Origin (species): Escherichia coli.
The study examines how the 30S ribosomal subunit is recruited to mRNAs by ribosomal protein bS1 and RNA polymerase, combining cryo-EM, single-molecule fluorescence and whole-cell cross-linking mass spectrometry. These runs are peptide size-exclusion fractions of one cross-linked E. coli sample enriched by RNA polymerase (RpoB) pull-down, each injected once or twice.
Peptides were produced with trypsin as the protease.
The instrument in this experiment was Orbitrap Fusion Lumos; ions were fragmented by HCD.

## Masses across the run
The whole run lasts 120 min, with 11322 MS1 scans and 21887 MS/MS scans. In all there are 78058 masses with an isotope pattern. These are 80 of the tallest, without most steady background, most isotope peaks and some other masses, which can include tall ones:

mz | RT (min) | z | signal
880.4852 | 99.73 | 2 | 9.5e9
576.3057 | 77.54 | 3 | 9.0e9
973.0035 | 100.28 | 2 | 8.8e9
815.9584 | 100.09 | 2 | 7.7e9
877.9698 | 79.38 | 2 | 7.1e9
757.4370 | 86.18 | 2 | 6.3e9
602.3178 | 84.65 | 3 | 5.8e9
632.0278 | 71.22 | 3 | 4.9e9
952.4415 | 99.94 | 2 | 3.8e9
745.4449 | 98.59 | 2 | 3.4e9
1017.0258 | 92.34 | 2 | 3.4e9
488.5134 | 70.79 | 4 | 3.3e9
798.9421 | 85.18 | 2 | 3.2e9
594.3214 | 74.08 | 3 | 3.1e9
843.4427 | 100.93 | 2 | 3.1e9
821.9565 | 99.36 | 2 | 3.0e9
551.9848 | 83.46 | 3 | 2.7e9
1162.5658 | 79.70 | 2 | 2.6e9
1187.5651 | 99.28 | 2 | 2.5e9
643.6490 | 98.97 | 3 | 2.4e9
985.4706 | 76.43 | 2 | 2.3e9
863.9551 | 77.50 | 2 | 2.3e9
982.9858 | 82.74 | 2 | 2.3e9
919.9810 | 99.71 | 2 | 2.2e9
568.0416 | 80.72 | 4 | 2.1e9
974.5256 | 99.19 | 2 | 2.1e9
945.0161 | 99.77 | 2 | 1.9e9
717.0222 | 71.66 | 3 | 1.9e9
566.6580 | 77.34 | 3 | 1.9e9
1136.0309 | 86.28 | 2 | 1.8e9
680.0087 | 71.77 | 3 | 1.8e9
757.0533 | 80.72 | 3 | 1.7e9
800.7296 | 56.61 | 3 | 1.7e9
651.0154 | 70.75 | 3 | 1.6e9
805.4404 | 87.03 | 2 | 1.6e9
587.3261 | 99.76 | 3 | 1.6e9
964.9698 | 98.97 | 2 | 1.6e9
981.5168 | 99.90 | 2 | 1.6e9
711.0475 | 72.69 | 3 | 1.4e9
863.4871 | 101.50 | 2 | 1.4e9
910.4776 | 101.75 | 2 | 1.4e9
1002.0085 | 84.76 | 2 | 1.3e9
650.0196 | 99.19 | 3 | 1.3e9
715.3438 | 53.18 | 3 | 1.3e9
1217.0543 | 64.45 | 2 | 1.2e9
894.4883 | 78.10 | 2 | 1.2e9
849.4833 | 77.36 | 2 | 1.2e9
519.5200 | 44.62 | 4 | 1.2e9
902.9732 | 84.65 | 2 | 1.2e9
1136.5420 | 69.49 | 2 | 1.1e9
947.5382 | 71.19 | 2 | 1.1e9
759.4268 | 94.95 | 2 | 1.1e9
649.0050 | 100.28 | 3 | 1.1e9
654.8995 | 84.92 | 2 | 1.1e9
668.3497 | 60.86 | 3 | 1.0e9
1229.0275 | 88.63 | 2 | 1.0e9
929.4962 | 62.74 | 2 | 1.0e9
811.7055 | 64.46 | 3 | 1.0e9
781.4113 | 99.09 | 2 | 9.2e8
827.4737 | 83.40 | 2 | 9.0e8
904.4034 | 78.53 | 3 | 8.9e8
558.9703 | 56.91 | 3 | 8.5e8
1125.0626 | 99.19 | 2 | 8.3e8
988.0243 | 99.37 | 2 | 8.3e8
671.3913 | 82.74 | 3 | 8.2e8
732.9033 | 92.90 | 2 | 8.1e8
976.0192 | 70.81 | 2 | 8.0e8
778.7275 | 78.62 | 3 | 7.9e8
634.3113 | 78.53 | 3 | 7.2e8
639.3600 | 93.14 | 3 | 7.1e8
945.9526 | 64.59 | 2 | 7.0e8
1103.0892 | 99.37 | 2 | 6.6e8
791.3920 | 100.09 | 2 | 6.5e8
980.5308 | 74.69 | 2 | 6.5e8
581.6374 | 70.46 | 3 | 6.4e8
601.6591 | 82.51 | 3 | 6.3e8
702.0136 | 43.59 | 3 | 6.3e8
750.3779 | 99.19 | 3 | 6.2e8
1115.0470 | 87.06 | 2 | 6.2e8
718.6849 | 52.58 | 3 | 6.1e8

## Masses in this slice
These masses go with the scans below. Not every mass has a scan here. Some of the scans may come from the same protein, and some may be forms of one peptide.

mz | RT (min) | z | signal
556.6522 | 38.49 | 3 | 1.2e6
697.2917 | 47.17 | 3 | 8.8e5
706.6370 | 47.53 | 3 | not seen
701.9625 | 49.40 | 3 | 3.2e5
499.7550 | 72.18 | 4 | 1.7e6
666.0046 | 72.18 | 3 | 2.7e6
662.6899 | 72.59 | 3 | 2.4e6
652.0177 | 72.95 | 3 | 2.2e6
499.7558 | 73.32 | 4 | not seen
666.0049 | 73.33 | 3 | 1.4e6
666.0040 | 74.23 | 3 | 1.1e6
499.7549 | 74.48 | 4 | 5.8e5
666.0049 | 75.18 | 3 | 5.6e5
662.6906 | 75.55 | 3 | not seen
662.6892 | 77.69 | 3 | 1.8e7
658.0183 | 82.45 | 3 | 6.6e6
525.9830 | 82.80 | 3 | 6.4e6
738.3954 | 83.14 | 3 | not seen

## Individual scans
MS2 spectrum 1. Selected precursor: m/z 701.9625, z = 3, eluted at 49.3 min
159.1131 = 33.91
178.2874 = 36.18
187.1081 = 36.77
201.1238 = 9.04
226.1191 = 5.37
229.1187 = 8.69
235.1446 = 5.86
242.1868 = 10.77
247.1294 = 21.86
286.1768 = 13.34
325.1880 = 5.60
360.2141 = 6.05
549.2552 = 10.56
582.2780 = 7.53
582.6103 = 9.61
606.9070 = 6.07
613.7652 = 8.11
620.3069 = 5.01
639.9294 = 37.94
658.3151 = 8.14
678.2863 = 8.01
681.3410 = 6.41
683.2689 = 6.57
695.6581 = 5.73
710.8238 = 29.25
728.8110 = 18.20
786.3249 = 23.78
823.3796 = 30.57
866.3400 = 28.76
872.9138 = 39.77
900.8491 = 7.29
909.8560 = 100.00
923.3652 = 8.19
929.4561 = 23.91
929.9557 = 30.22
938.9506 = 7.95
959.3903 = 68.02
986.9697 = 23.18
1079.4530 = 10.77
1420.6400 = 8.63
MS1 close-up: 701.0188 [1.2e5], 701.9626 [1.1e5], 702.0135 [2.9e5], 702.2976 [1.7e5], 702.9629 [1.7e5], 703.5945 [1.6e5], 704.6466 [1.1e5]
Fragment annotation: none
Peptide: no confident match

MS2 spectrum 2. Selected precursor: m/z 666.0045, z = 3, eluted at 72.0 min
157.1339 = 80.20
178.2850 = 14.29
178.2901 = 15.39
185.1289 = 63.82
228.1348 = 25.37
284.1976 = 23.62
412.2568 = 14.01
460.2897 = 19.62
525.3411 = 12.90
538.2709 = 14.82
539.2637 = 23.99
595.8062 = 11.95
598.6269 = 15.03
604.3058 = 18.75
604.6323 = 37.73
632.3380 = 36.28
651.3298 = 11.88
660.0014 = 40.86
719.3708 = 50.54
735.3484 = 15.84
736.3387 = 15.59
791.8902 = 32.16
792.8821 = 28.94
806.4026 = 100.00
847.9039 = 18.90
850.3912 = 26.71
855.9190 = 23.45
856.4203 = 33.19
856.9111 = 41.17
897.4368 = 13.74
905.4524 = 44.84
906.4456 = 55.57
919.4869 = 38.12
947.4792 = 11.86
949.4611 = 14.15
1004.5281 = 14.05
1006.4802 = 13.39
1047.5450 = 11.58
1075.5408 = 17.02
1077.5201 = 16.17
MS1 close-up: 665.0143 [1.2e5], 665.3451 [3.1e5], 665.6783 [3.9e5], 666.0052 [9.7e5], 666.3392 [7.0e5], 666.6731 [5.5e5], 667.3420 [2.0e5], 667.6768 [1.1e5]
Fragment annotation: y4 (460.2897), y6 (632.3380), y7 (719.3708), y8 (806.4026), y9 (919.4869), y10 (1047.5450), y14++ (736.3387), y15++ (792.8821), y16++ (856.9111), y17++ (906.4456), y17+++ (604.6323), b2 (185.1289), b3 (284.1976), b4 (412.2568), b5 (525.3411), b8 (850.3912), b9 (949.4611), b10 (1077.5201), y16-H2O++ (847.9039), y17-H2O++ (897.4368), a2 (157.1339), precursor-H2O+++ (660.0014), int VQ (228.1348)
Peptide: AIVQLEDGVQISSGDTLAR plus an aluminium ion in place of three protons (+23.958 Da), site not determined - probable
Protein: DNA-directed RNA polymerase subunit beta' (rpoC, P0A8T8)

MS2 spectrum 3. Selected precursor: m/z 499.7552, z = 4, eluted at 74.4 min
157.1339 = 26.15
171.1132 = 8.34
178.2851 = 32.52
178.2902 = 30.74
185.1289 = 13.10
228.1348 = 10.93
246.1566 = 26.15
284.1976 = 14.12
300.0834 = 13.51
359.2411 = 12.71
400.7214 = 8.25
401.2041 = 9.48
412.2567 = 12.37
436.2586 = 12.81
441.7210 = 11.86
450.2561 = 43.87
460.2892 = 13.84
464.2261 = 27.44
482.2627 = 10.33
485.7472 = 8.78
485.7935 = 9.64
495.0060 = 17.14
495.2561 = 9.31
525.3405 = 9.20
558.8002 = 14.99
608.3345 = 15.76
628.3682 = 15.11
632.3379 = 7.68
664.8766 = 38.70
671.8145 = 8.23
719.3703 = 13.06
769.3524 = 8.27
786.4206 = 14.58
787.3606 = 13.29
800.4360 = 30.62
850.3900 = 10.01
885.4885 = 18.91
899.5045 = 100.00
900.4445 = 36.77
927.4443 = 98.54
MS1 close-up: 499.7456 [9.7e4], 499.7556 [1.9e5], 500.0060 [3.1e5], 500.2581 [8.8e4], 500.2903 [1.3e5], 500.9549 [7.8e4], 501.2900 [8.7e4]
The same neutral mass as scan 2, at another charge, but 2 min later. Shared peaks include that scan's b2, b3, b4, b5, b8, y4, y6 and y7.
Fragment annotation: y2 (246.1566), y3 (359.2411), y4 (460.2892), y6 (632.3379), y7 (719.3703), y13++ (671.8145), b2 (185.1289), b3 (284.1976), b4 (412.2567), b5 (525.3405), b8 (850.3900), a2 (157.1339), precursor-H2O++++ (495.2561), int DTLA (401.2041)
Peptide: AIVQLEDGVQISSGDTLAR plus an aluminium ion in place of three protons (+23.958 Da), site not determined - probable
Protein: DNA-directed RNA polymerase subunit beta' (rpoC, P0A8T8)

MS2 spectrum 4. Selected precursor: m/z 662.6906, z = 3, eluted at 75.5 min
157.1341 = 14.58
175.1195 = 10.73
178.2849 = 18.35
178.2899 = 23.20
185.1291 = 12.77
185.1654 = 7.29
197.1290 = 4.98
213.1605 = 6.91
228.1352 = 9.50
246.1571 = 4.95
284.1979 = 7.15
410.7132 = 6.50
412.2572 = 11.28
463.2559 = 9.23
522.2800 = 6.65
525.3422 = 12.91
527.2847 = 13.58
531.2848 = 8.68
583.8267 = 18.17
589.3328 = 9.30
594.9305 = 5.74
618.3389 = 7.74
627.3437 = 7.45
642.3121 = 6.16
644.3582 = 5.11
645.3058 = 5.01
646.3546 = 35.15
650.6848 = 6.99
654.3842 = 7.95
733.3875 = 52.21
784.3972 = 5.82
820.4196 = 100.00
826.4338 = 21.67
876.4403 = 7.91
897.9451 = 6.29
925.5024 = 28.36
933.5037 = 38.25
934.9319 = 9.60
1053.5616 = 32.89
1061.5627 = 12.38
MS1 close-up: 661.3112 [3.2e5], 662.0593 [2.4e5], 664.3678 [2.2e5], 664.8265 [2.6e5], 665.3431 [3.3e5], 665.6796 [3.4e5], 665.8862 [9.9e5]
Fragment annotation: none
Peptide: unassigned

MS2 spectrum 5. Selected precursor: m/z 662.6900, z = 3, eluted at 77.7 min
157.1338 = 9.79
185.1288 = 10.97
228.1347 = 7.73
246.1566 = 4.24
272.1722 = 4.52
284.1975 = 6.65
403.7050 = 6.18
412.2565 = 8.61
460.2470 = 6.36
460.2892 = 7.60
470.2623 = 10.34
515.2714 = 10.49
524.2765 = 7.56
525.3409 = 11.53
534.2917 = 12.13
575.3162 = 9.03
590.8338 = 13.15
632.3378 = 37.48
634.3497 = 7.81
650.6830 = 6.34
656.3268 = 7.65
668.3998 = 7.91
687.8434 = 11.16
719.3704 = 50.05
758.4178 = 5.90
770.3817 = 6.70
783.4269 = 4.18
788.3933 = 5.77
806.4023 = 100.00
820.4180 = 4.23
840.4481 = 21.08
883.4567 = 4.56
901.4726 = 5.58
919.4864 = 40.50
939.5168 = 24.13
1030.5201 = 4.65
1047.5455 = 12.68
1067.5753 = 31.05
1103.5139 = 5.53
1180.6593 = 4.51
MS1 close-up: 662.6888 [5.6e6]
Relative to scan 2, this peptide measures about 9.94 Da lighter. Shared peaks include scan 2's b4, b5, y4, y6, y7, y8, y9 and y10. Moved by the same mass, divided by the ion's charge: that scan's b8 to 840.4481, b9 to 939.5168, b10 to 1067.5753, y17++ to 901.4726.
Fragment annotation: y2 (246.1566), y4 (460.2892), y5 (575.3162), y6 (632.3378), y7 (719.3704), y8 (806.4023), y8++ (403.7050), y9 (919.4864), y9++ (460.2470), y10 (1047.5455), y10++ (524.2765), y17++ (901.4726), b2 (185.1288), b3 (284.1975), b4 (412.2565), b5 (525.3409), b6 (668.3998), b7 (783.4269), b8 (840.4481), b9 (939.5168), b10 (1067.5753), b11 (1180.6593), y8-H2O (788.3933), y10-NH3 (1030.5201), y10-H2O++ (515.2714), a2 (157.1338), int VQ (228.1347)
Peptide: AIVQLE[Methyl]DGVQISSGDTLAR - probable
Protein: DNA-directed RNA polymerase subunit beta' (rpoC, P0A8T8)

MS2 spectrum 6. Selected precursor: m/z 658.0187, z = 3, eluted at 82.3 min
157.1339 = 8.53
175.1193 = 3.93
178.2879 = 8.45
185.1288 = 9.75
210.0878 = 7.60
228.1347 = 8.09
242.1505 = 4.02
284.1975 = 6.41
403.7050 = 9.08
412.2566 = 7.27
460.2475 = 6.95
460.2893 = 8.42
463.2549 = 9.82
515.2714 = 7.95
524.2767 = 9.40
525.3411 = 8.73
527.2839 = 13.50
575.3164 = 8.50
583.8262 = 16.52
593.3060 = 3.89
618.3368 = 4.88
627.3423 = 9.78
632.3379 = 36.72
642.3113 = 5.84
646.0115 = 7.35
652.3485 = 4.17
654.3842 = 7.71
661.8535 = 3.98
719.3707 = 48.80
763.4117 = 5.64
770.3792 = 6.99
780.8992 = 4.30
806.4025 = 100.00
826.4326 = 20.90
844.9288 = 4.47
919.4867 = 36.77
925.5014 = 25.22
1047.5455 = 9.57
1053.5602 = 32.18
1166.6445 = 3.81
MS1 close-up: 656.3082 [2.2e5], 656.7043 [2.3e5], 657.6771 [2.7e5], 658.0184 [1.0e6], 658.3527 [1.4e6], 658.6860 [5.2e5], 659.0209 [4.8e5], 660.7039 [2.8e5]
Relative to scan 5, this peptide measures about 14.01 Da lighter. Shared peaks include that scan's y6, y7, y8, y8++, y9, y9++, y10 and y10++. Shifted by that mass: that scan's b6 to 654.3842, b8 to 826.4326, b9 to 925.5014, b10 to 1053.5602, b11 to 1166.6445.
Fragment annotation: y1 (175.1193), y4 (460.2893), y5 (575.3164), y6 (632.3379), y7 (719.3707), y8 (806.4025), y8++ (403.7050), y9 (919.4867), y9++ (460.2475), y10 (1047.5455), y10++ (524.2767), y15++ (780.8992), y16++ (844.9288), b2 (185.1288), b3 (284.1975), b4 (412.2566), b5 (525.3411), b6 (654.3842), b8 (826.4326), b9 (925.5014), b10 (1053.5602), b11 (1166.6445), y10-H2O++ (515.2714), a2 (157.1339), precursor-NH3+++ (652.3485), int VQ (228.1347), int QL (242.1505)
Peptide: AIVQLEDGVQISSGDTLAR - secure
Protein: DNA-directed RNA polymerase subunit beta' (rpoC, P0A8T8)

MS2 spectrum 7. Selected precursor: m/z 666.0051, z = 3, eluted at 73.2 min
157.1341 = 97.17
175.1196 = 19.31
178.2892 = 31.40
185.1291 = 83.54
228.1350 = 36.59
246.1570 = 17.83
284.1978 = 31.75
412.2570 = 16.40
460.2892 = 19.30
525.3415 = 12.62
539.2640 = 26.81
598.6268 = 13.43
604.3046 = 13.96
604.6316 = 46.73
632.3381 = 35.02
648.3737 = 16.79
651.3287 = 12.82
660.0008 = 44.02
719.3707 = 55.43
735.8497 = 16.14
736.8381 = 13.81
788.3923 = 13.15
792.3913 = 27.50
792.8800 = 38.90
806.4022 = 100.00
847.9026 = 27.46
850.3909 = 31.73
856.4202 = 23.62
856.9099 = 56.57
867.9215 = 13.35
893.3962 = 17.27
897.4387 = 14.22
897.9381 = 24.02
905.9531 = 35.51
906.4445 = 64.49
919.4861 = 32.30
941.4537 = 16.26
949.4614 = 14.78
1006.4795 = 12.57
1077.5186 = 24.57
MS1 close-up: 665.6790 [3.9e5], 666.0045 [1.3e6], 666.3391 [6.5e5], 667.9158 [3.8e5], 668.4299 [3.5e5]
The same neutral mass as scan 3, at another charge. Shared peaks include scan 3's b3, b4, b5, b8, y2, y4, y6 and y7.
Fragment annotation: y1 (175.1196), y2 (246.1570), y4 (460.2892), y6 (632.3381), y7 (719.3707), y8 (806.4022), y9 (919.4861), y15++ (792.8800), y16++ (856.9099), y17++ (906.4445), y17+++ (604.6316), b2 (185.1291), b3 (284.1978), b4 (412.2570), b5 (525.3415), b8 (850.3909), b9 (949.4614), b10 (1077.5186), y8-H2O (788.3923), y16-H2O++ (847.9026), y17-H2O++ (897.4387), a2 (157.1341), precursor-H2O+++ (660.0008), int VQ (228.1350), y17-H2O++ iso1 (897.9381)
Peptide: AIVQLEDGVQISSGDTLAR with an aluminium ion in place of three protons (+23.958 Da) (unlocalised) - probable
Protein: DNA-directed RNA polymerase subunit beta' (rpoC, P0A8T8)

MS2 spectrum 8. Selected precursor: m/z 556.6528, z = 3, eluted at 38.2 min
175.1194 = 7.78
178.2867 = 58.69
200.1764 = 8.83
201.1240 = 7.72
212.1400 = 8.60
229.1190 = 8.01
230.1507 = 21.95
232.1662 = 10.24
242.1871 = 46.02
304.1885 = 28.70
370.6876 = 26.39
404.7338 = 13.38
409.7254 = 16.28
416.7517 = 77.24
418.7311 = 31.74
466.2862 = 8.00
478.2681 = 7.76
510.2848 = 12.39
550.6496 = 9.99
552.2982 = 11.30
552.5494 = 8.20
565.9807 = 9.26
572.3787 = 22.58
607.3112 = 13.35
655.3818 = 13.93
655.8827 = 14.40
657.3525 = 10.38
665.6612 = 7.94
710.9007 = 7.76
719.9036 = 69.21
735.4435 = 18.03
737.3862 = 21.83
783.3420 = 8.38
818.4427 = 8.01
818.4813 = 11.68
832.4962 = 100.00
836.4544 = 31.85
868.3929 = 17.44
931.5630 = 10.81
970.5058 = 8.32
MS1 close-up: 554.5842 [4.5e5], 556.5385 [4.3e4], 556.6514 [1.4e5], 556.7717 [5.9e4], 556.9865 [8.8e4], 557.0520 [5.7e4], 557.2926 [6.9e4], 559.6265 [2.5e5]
Fragment annotation: none
Peptide: unassigned

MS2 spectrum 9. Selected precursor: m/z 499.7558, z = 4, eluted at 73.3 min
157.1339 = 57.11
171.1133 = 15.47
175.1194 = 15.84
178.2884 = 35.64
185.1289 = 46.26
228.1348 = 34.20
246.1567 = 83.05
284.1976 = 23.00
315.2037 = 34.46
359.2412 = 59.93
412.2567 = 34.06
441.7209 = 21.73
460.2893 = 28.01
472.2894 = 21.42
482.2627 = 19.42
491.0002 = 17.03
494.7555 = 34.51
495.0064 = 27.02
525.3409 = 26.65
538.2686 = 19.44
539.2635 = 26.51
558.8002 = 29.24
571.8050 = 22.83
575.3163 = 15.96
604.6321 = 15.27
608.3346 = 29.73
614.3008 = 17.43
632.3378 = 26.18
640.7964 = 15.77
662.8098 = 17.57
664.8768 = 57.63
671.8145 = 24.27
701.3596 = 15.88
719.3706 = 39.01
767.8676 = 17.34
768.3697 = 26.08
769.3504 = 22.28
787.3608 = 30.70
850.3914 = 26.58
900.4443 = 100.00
The same neutral mass as scan 7, at another charge and at about the same time. The peaks in common include scan 7's b4, b5, b8, y1, y2, y4, y6 and y7.
Fragment annotation: y1 (175.1194), y2 (246.1567), y3 (359.2412), y4 (460.2893), y5 (575.3163), y6 (632.3378), y7 (719.3706), y13++ (671.8145), b2 (185.1289), b3 (284.1976), b4 (412.2567), b5 (525.3409), b8 (850.3914), y7-H2O (701.3596), y13-H2O++ (662.8098), a2 (157.1339), int VQ (228.1348)
Peptide: AIVQLEDGVQISSGDTLAR plus an aluminium ion in place of three protons (+23.958 Da), site not determined - probable
Protein: DNA-directed RNA polymerase subunit beta' (rpoC, P0A8T8)

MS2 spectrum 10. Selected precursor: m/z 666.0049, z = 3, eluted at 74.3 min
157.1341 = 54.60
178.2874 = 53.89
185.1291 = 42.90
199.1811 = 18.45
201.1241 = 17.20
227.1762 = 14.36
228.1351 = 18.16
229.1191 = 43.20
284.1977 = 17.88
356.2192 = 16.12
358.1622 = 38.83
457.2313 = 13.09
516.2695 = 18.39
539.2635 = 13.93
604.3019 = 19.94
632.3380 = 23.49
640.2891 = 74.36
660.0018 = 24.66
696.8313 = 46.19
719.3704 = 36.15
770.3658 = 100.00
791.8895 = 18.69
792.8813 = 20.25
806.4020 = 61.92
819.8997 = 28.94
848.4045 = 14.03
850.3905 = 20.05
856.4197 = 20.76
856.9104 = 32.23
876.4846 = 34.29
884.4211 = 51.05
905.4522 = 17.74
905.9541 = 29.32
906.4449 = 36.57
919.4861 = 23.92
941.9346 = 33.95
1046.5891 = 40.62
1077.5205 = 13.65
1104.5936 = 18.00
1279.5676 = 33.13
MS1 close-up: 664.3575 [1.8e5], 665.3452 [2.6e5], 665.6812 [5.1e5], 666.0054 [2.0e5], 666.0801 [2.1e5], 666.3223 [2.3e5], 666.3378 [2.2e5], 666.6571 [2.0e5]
Fragment annotation: y6 (632.3380), y7 (719.3704), y8 (806.4020), y9 (919.4861), y15++ (792.8813), y16++ (856.9104), y17++ (906.4449), b2 (185.1291), b3 (284.1977), b8 (850.3905), b10 (1077.5205), a2 (157.1341), precursor-H2O+++ (660.0018)
Peptide: AIVQLEDGVQISSGDTLAR and an aluminium ion in place of three protons (+23.958 Da), position not fixed by the fragments - uncertain
Protein: DNA-directed RNA polymerase subunit beta' (rpoC, P0A8T8), if the peptide is right

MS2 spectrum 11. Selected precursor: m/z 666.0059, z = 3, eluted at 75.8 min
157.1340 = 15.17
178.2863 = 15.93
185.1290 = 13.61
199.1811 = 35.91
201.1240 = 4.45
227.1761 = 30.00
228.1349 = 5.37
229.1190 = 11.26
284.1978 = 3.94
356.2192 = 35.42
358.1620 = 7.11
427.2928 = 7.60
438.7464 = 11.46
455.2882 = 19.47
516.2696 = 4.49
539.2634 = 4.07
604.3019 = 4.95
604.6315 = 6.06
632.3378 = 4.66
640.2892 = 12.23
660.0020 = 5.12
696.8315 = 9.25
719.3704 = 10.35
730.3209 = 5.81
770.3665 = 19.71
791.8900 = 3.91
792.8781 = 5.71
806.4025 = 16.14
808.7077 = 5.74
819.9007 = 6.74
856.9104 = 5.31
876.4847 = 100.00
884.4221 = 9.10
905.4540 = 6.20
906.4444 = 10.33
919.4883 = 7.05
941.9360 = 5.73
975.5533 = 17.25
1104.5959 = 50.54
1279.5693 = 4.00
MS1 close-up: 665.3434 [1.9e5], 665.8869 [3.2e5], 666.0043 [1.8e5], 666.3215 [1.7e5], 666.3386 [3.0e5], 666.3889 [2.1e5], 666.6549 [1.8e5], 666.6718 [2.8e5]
Fragment annotation: y6 (632.3378), y7 (719.3704), y8 (806.4025), y9 (919.4883), y15++ (792.8781), y16++ (856.9104), y17++ (906.4444), y17+++ (604.6315), b2 (185.1290), b3 (284.1978), a2 (157.1340), precursor-H2O+++ (660.0020)
Peptide: AIVQLEDGVQISSGDTLAR + an aluminium ion in place of three protons (+23.958 Da) (site open) - uncertain
Protein: DNA-directed RNA polymerase subunit beta' (rpoC, P0A8T8), if the peptide is right

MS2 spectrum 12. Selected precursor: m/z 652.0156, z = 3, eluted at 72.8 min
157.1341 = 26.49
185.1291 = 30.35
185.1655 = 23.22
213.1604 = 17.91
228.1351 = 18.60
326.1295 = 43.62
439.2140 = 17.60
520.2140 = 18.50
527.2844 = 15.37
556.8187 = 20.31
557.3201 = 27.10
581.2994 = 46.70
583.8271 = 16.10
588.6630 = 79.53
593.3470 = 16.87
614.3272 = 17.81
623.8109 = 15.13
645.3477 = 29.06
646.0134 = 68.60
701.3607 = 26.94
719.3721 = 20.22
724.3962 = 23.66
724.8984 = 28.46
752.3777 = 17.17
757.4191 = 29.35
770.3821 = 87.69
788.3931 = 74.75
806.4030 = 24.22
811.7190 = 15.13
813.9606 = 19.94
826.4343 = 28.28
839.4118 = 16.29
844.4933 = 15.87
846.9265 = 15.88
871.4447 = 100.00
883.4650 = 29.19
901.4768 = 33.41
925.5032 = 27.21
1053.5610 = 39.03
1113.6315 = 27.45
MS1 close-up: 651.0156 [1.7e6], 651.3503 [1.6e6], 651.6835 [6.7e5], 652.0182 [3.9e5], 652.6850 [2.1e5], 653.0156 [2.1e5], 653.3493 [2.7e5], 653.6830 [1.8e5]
Fragment annotation: none
Peptide: no confident match

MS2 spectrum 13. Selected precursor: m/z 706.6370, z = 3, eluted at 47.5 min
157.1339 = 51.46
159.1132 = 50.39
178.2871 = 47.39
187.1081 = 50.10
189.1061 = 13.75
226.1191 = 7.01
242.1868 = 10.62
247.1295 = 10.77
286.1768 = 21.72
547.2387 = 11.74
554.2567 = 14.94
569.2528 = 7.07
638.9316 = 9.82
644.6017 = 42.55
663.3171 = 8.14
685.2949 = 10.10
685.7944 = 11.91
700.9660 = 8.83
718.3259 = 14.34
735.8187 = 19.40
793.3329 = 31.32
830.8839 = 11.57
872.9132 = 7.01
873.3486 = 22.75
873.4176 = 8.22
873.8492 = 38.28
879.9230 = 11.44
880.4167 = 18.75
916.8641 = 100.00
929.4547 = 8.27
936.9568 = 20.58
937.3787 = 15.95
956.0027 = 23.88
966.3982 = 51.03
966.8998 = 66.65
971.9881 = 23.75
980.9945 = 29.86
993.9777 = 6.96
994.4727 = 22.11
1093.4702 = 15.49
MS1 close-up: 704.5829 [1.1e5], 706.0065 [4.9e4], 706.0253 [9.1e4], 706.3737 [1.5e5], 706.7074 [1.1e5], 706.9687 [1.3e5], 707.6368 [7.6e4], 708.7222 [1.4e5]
Fragment annotation: none
Peptide: unknown

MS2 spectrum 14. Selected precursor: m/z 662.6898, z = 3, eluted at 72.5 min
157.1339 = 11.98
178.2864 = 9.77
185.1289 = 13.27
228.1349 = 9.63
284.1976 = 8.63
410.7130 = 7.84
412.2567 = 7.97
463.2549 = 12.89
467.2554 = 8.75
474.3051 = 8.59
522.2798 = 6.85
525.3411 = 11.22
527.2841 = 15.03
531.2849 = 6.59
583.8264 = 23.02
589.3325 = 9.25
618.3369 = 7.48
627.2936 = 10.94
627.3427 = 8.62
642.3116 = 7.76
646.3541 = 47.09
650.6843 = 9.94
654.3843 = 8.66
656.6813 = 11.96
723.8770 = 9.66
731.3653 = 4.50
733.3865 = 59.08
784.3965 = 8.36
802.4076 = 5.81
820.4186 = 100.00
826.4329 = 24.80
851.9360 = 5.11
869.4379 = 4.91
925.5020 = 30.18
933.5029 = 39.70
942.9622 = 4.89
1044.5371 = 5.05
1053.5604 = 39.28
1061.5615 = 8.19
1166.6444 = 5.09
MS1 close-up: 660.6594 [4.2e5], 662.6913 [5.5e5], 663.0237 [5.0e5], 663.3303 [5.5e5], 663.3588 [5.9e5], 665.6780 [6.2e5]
Same precursor as scan 5, but 5 min earlier. A modification may sit on another residue here, which would move the fragments between the two sites. The peaks in common include scan 5's b2, b3, b4 and b5.
Fragment annotation: y4 (474.3051), y5 (589.3325), y6 (646.3541), y7 (733.3865), y8 (820.4186), y8++ (410.7130), y9 (933.5029), y9++ (467.2554), y10 (1061.5615), y10++ (531.2849), y14++ (731.3653), y16++ (851.9360), b2 (185.1289), b3 (284.1976), b4 (412.2567), b5 (525.3411), b6 (654.3843), b8 (826.4329), b9 (925.5020), b10 (1053.5604), b11 (1166.6444), y8-H2O (802.4076), y10-NH3 (1044.5371), y10-H2O++ (522.2798), a2 (157.1339), precursor-H2O+++ (656.6813), int VQ (228.1349)
Peptide: AIVQLEDGVQISSGDTLAR[Methyl] - uncertain; else AIVQLEDGVQISSGD[Methyl]TLAR - outside chance
Protein: DNA-directed RNA polymerase subunit beta' (rpoC, P0A8T8)

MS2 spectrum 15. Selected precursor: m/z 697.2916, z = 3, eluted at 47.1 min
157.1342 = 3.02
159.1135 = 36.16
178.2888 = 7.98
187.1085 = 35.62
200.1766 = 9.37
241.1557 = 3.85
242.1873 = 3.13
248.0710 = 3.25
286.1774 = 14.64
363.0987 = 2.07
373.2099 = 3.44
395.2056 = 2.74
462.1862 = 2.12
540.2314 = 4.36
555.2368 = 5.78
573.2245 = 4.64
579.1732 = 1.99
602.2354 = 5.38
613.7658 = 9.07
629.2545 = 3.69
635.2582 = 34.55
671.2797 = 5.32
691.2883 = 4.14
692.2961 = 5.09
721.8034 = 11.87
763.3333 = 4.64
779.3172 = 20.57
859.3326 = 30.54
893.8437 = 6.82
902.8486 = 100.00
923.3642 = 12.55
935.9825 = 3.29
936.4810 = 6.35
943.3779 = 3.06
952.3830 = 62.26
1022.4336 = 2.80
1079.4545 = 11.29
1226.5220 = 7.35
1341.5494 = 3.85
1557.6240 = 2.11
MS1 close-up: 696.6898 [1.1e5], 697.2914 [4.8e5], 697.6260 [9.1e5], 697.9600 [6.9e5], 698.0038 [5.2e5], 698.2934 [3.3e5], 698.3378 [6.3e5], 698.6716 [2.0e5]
Fragment annotation: y3 (395.2056), y4 (555.2368), y5 (692.2961), y6 (763.3333), y7 (923.3642), y7++ (462.1862), y8 (1022.4336), y9 (1079.4545), y9++ (540.2314), y10 (1226.5220), y10++ (613.7658), y11 (1341.5494), y11++ (671.2797), y12++ (721.8034), y13 (1557.6240), y13++ (779.3172), y14++ (859.3326), y15++ (902.8486), y15+++ (602.2354), y16++ (952.3830), y16+++ (635.2582), b2 (187.1085), b3 (286.1774), b4 (373.2099), y15-H2O++ (893.8437), y16-H2O++ (943.3779), a2 (159.1135), precursor-H2O+++ (691.2883), int SC[Carbamidomethyl] (248.0710), int SC[Carbamidomethyl]D (363.0987)
Peptide: SVVSC[Carbamidomethyl]DTDFGVC[Carbamidomethyl]AHC[Carbamidomethyl]YGR - secure
Protein: DNA-directed RNA polymerase subunit beta' (rpoC, P0A8T8)

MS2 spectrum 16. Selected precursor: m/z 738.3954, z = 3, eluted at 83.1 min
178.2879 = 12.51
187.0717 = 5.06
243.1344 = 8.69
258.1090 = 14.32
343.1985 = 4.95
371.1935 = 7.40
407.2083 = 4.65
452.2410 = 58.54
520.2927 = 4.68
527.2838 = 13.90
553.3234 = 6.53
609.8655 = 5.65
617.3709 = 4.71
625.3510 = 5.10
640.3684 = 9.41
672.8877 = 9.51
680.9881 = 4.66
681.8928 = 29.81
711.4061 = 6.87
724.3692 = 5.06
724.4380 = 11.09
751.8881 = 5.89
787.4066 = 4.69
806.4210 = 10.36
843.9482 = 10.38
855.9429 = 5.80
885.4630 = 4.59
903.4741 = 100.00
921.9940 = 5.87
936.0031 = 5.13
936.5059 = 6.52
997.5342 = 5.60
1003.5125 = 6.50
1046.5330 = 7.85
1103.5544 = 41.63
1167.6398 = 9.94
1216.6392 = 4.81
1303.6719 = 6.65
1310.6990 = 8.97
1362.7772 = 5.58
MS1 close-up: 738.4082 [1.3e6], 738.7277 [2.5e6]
Fragment annotation: y3 (407.2083), y4 (520.2927), y7 (806.4210), y8 (903.4741), y8++ (452.2410), y9 (1046.5330), y10 (1103.5544), y11 (1216.6392), y12 (1303.6719), y14++ (751.8881), y15++ (787.4066), y16++ (843.9482), y18++ (921.9940), b2 (187.0717), b3 (258.1090), b4 (371.1935), b6 (527.2838), b7 (640.3684), b8 (711.4061), b11 (997.5342), b13 (1167.6398), b14 (1310.6990), y8-H2O (885.4630), a4 (343.1985)
Peptide: GEAIGVIAAQSIGE[Methyl]PGTQLTMR - probable
Protein: DNA-directed RNA polymerase subunit beta' (rpoC, P0A8T8)

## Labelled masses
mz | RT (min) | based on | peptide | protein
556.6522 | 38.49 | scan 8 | not assigned | -
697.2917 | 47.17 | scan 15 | SVVSC[Carbamidomethyl]DTDFGVC[Carbamidomethyl]AHC[Carbamidomethyl]YGR | rpoC
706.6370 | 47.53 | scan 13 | not assigned | -
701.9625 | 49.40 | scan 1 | not assigned | -
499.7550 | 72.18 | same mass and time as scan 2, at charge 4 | AIVQLEDGVQISSGDTLAR and an aluminium ion in place of three protons (+23.958 Da), position not fixed by the fragments | rpoC
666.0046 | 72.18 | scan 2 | AIVQLEDGVQISSGDTLAR, carrying an aluminium ion in place of three protons (+23.958 Da) at an undetermined site | rpoC
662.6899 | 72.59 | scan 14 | AIVQLEDGVQISSGDTLAR[Methyl] (site uncertain) | rpoC
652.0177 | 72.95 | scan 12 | not assigned | -
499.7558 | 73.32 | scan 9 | AIVQLEDGVQISSGDTLAR + an aluminium ion in place of three protons (+23.958 Da) (site open) | rpoC
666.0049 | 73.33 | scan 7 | AIVQLEDGVQISSGDTLAR and an aluminium ion in place of three protons (+23.958 Da), position not fixed by the fragments | rpoC
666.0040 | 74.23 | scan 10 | AIVQLEDGVQISSGDTLAR, carrying an aluminium ion in place of three protons (+23.958 Da) at an undetermined site (only a guess) | rpoC, if the peptide is right
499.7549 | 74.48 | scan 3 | AIVQLEDGVQISSGDTLAR, carrying an aluminium ion in place of three protons (+23.958 Da) at an undetermined site | rpoC
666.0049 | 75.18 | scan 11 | AIVQLEDGVQISSGDTLAR and an aluminium ion in place of three protons (+23.958 Da), position not fixed by the fragments (only a guess) | rpoC, if the peptide is right
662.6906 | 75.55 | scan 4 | not assigned | -
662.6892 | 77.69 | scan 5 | AIVQLE[Methyl]DGVQISSGDTLAR | rpoC
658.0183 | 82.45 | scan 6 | AIVQLEDGVQISSGDTLAR | rpoC
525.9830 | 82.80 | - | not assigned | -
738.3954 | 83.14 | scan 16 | GEAIGVIAAQSIGE[Methyl]PGTQLTMR | rpoC

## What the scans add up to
- Scans 2, 3, 5, 6, 7, 9, 14, 15 and 16: 3 peptides of DNA-directed RNA polymerase subunit beta' (rpoC, P0A8T8). These scans cover residues 884-901, 912-933 and 1105-1123 of its 1407 residues. Scans 10 and 11 may belong here too.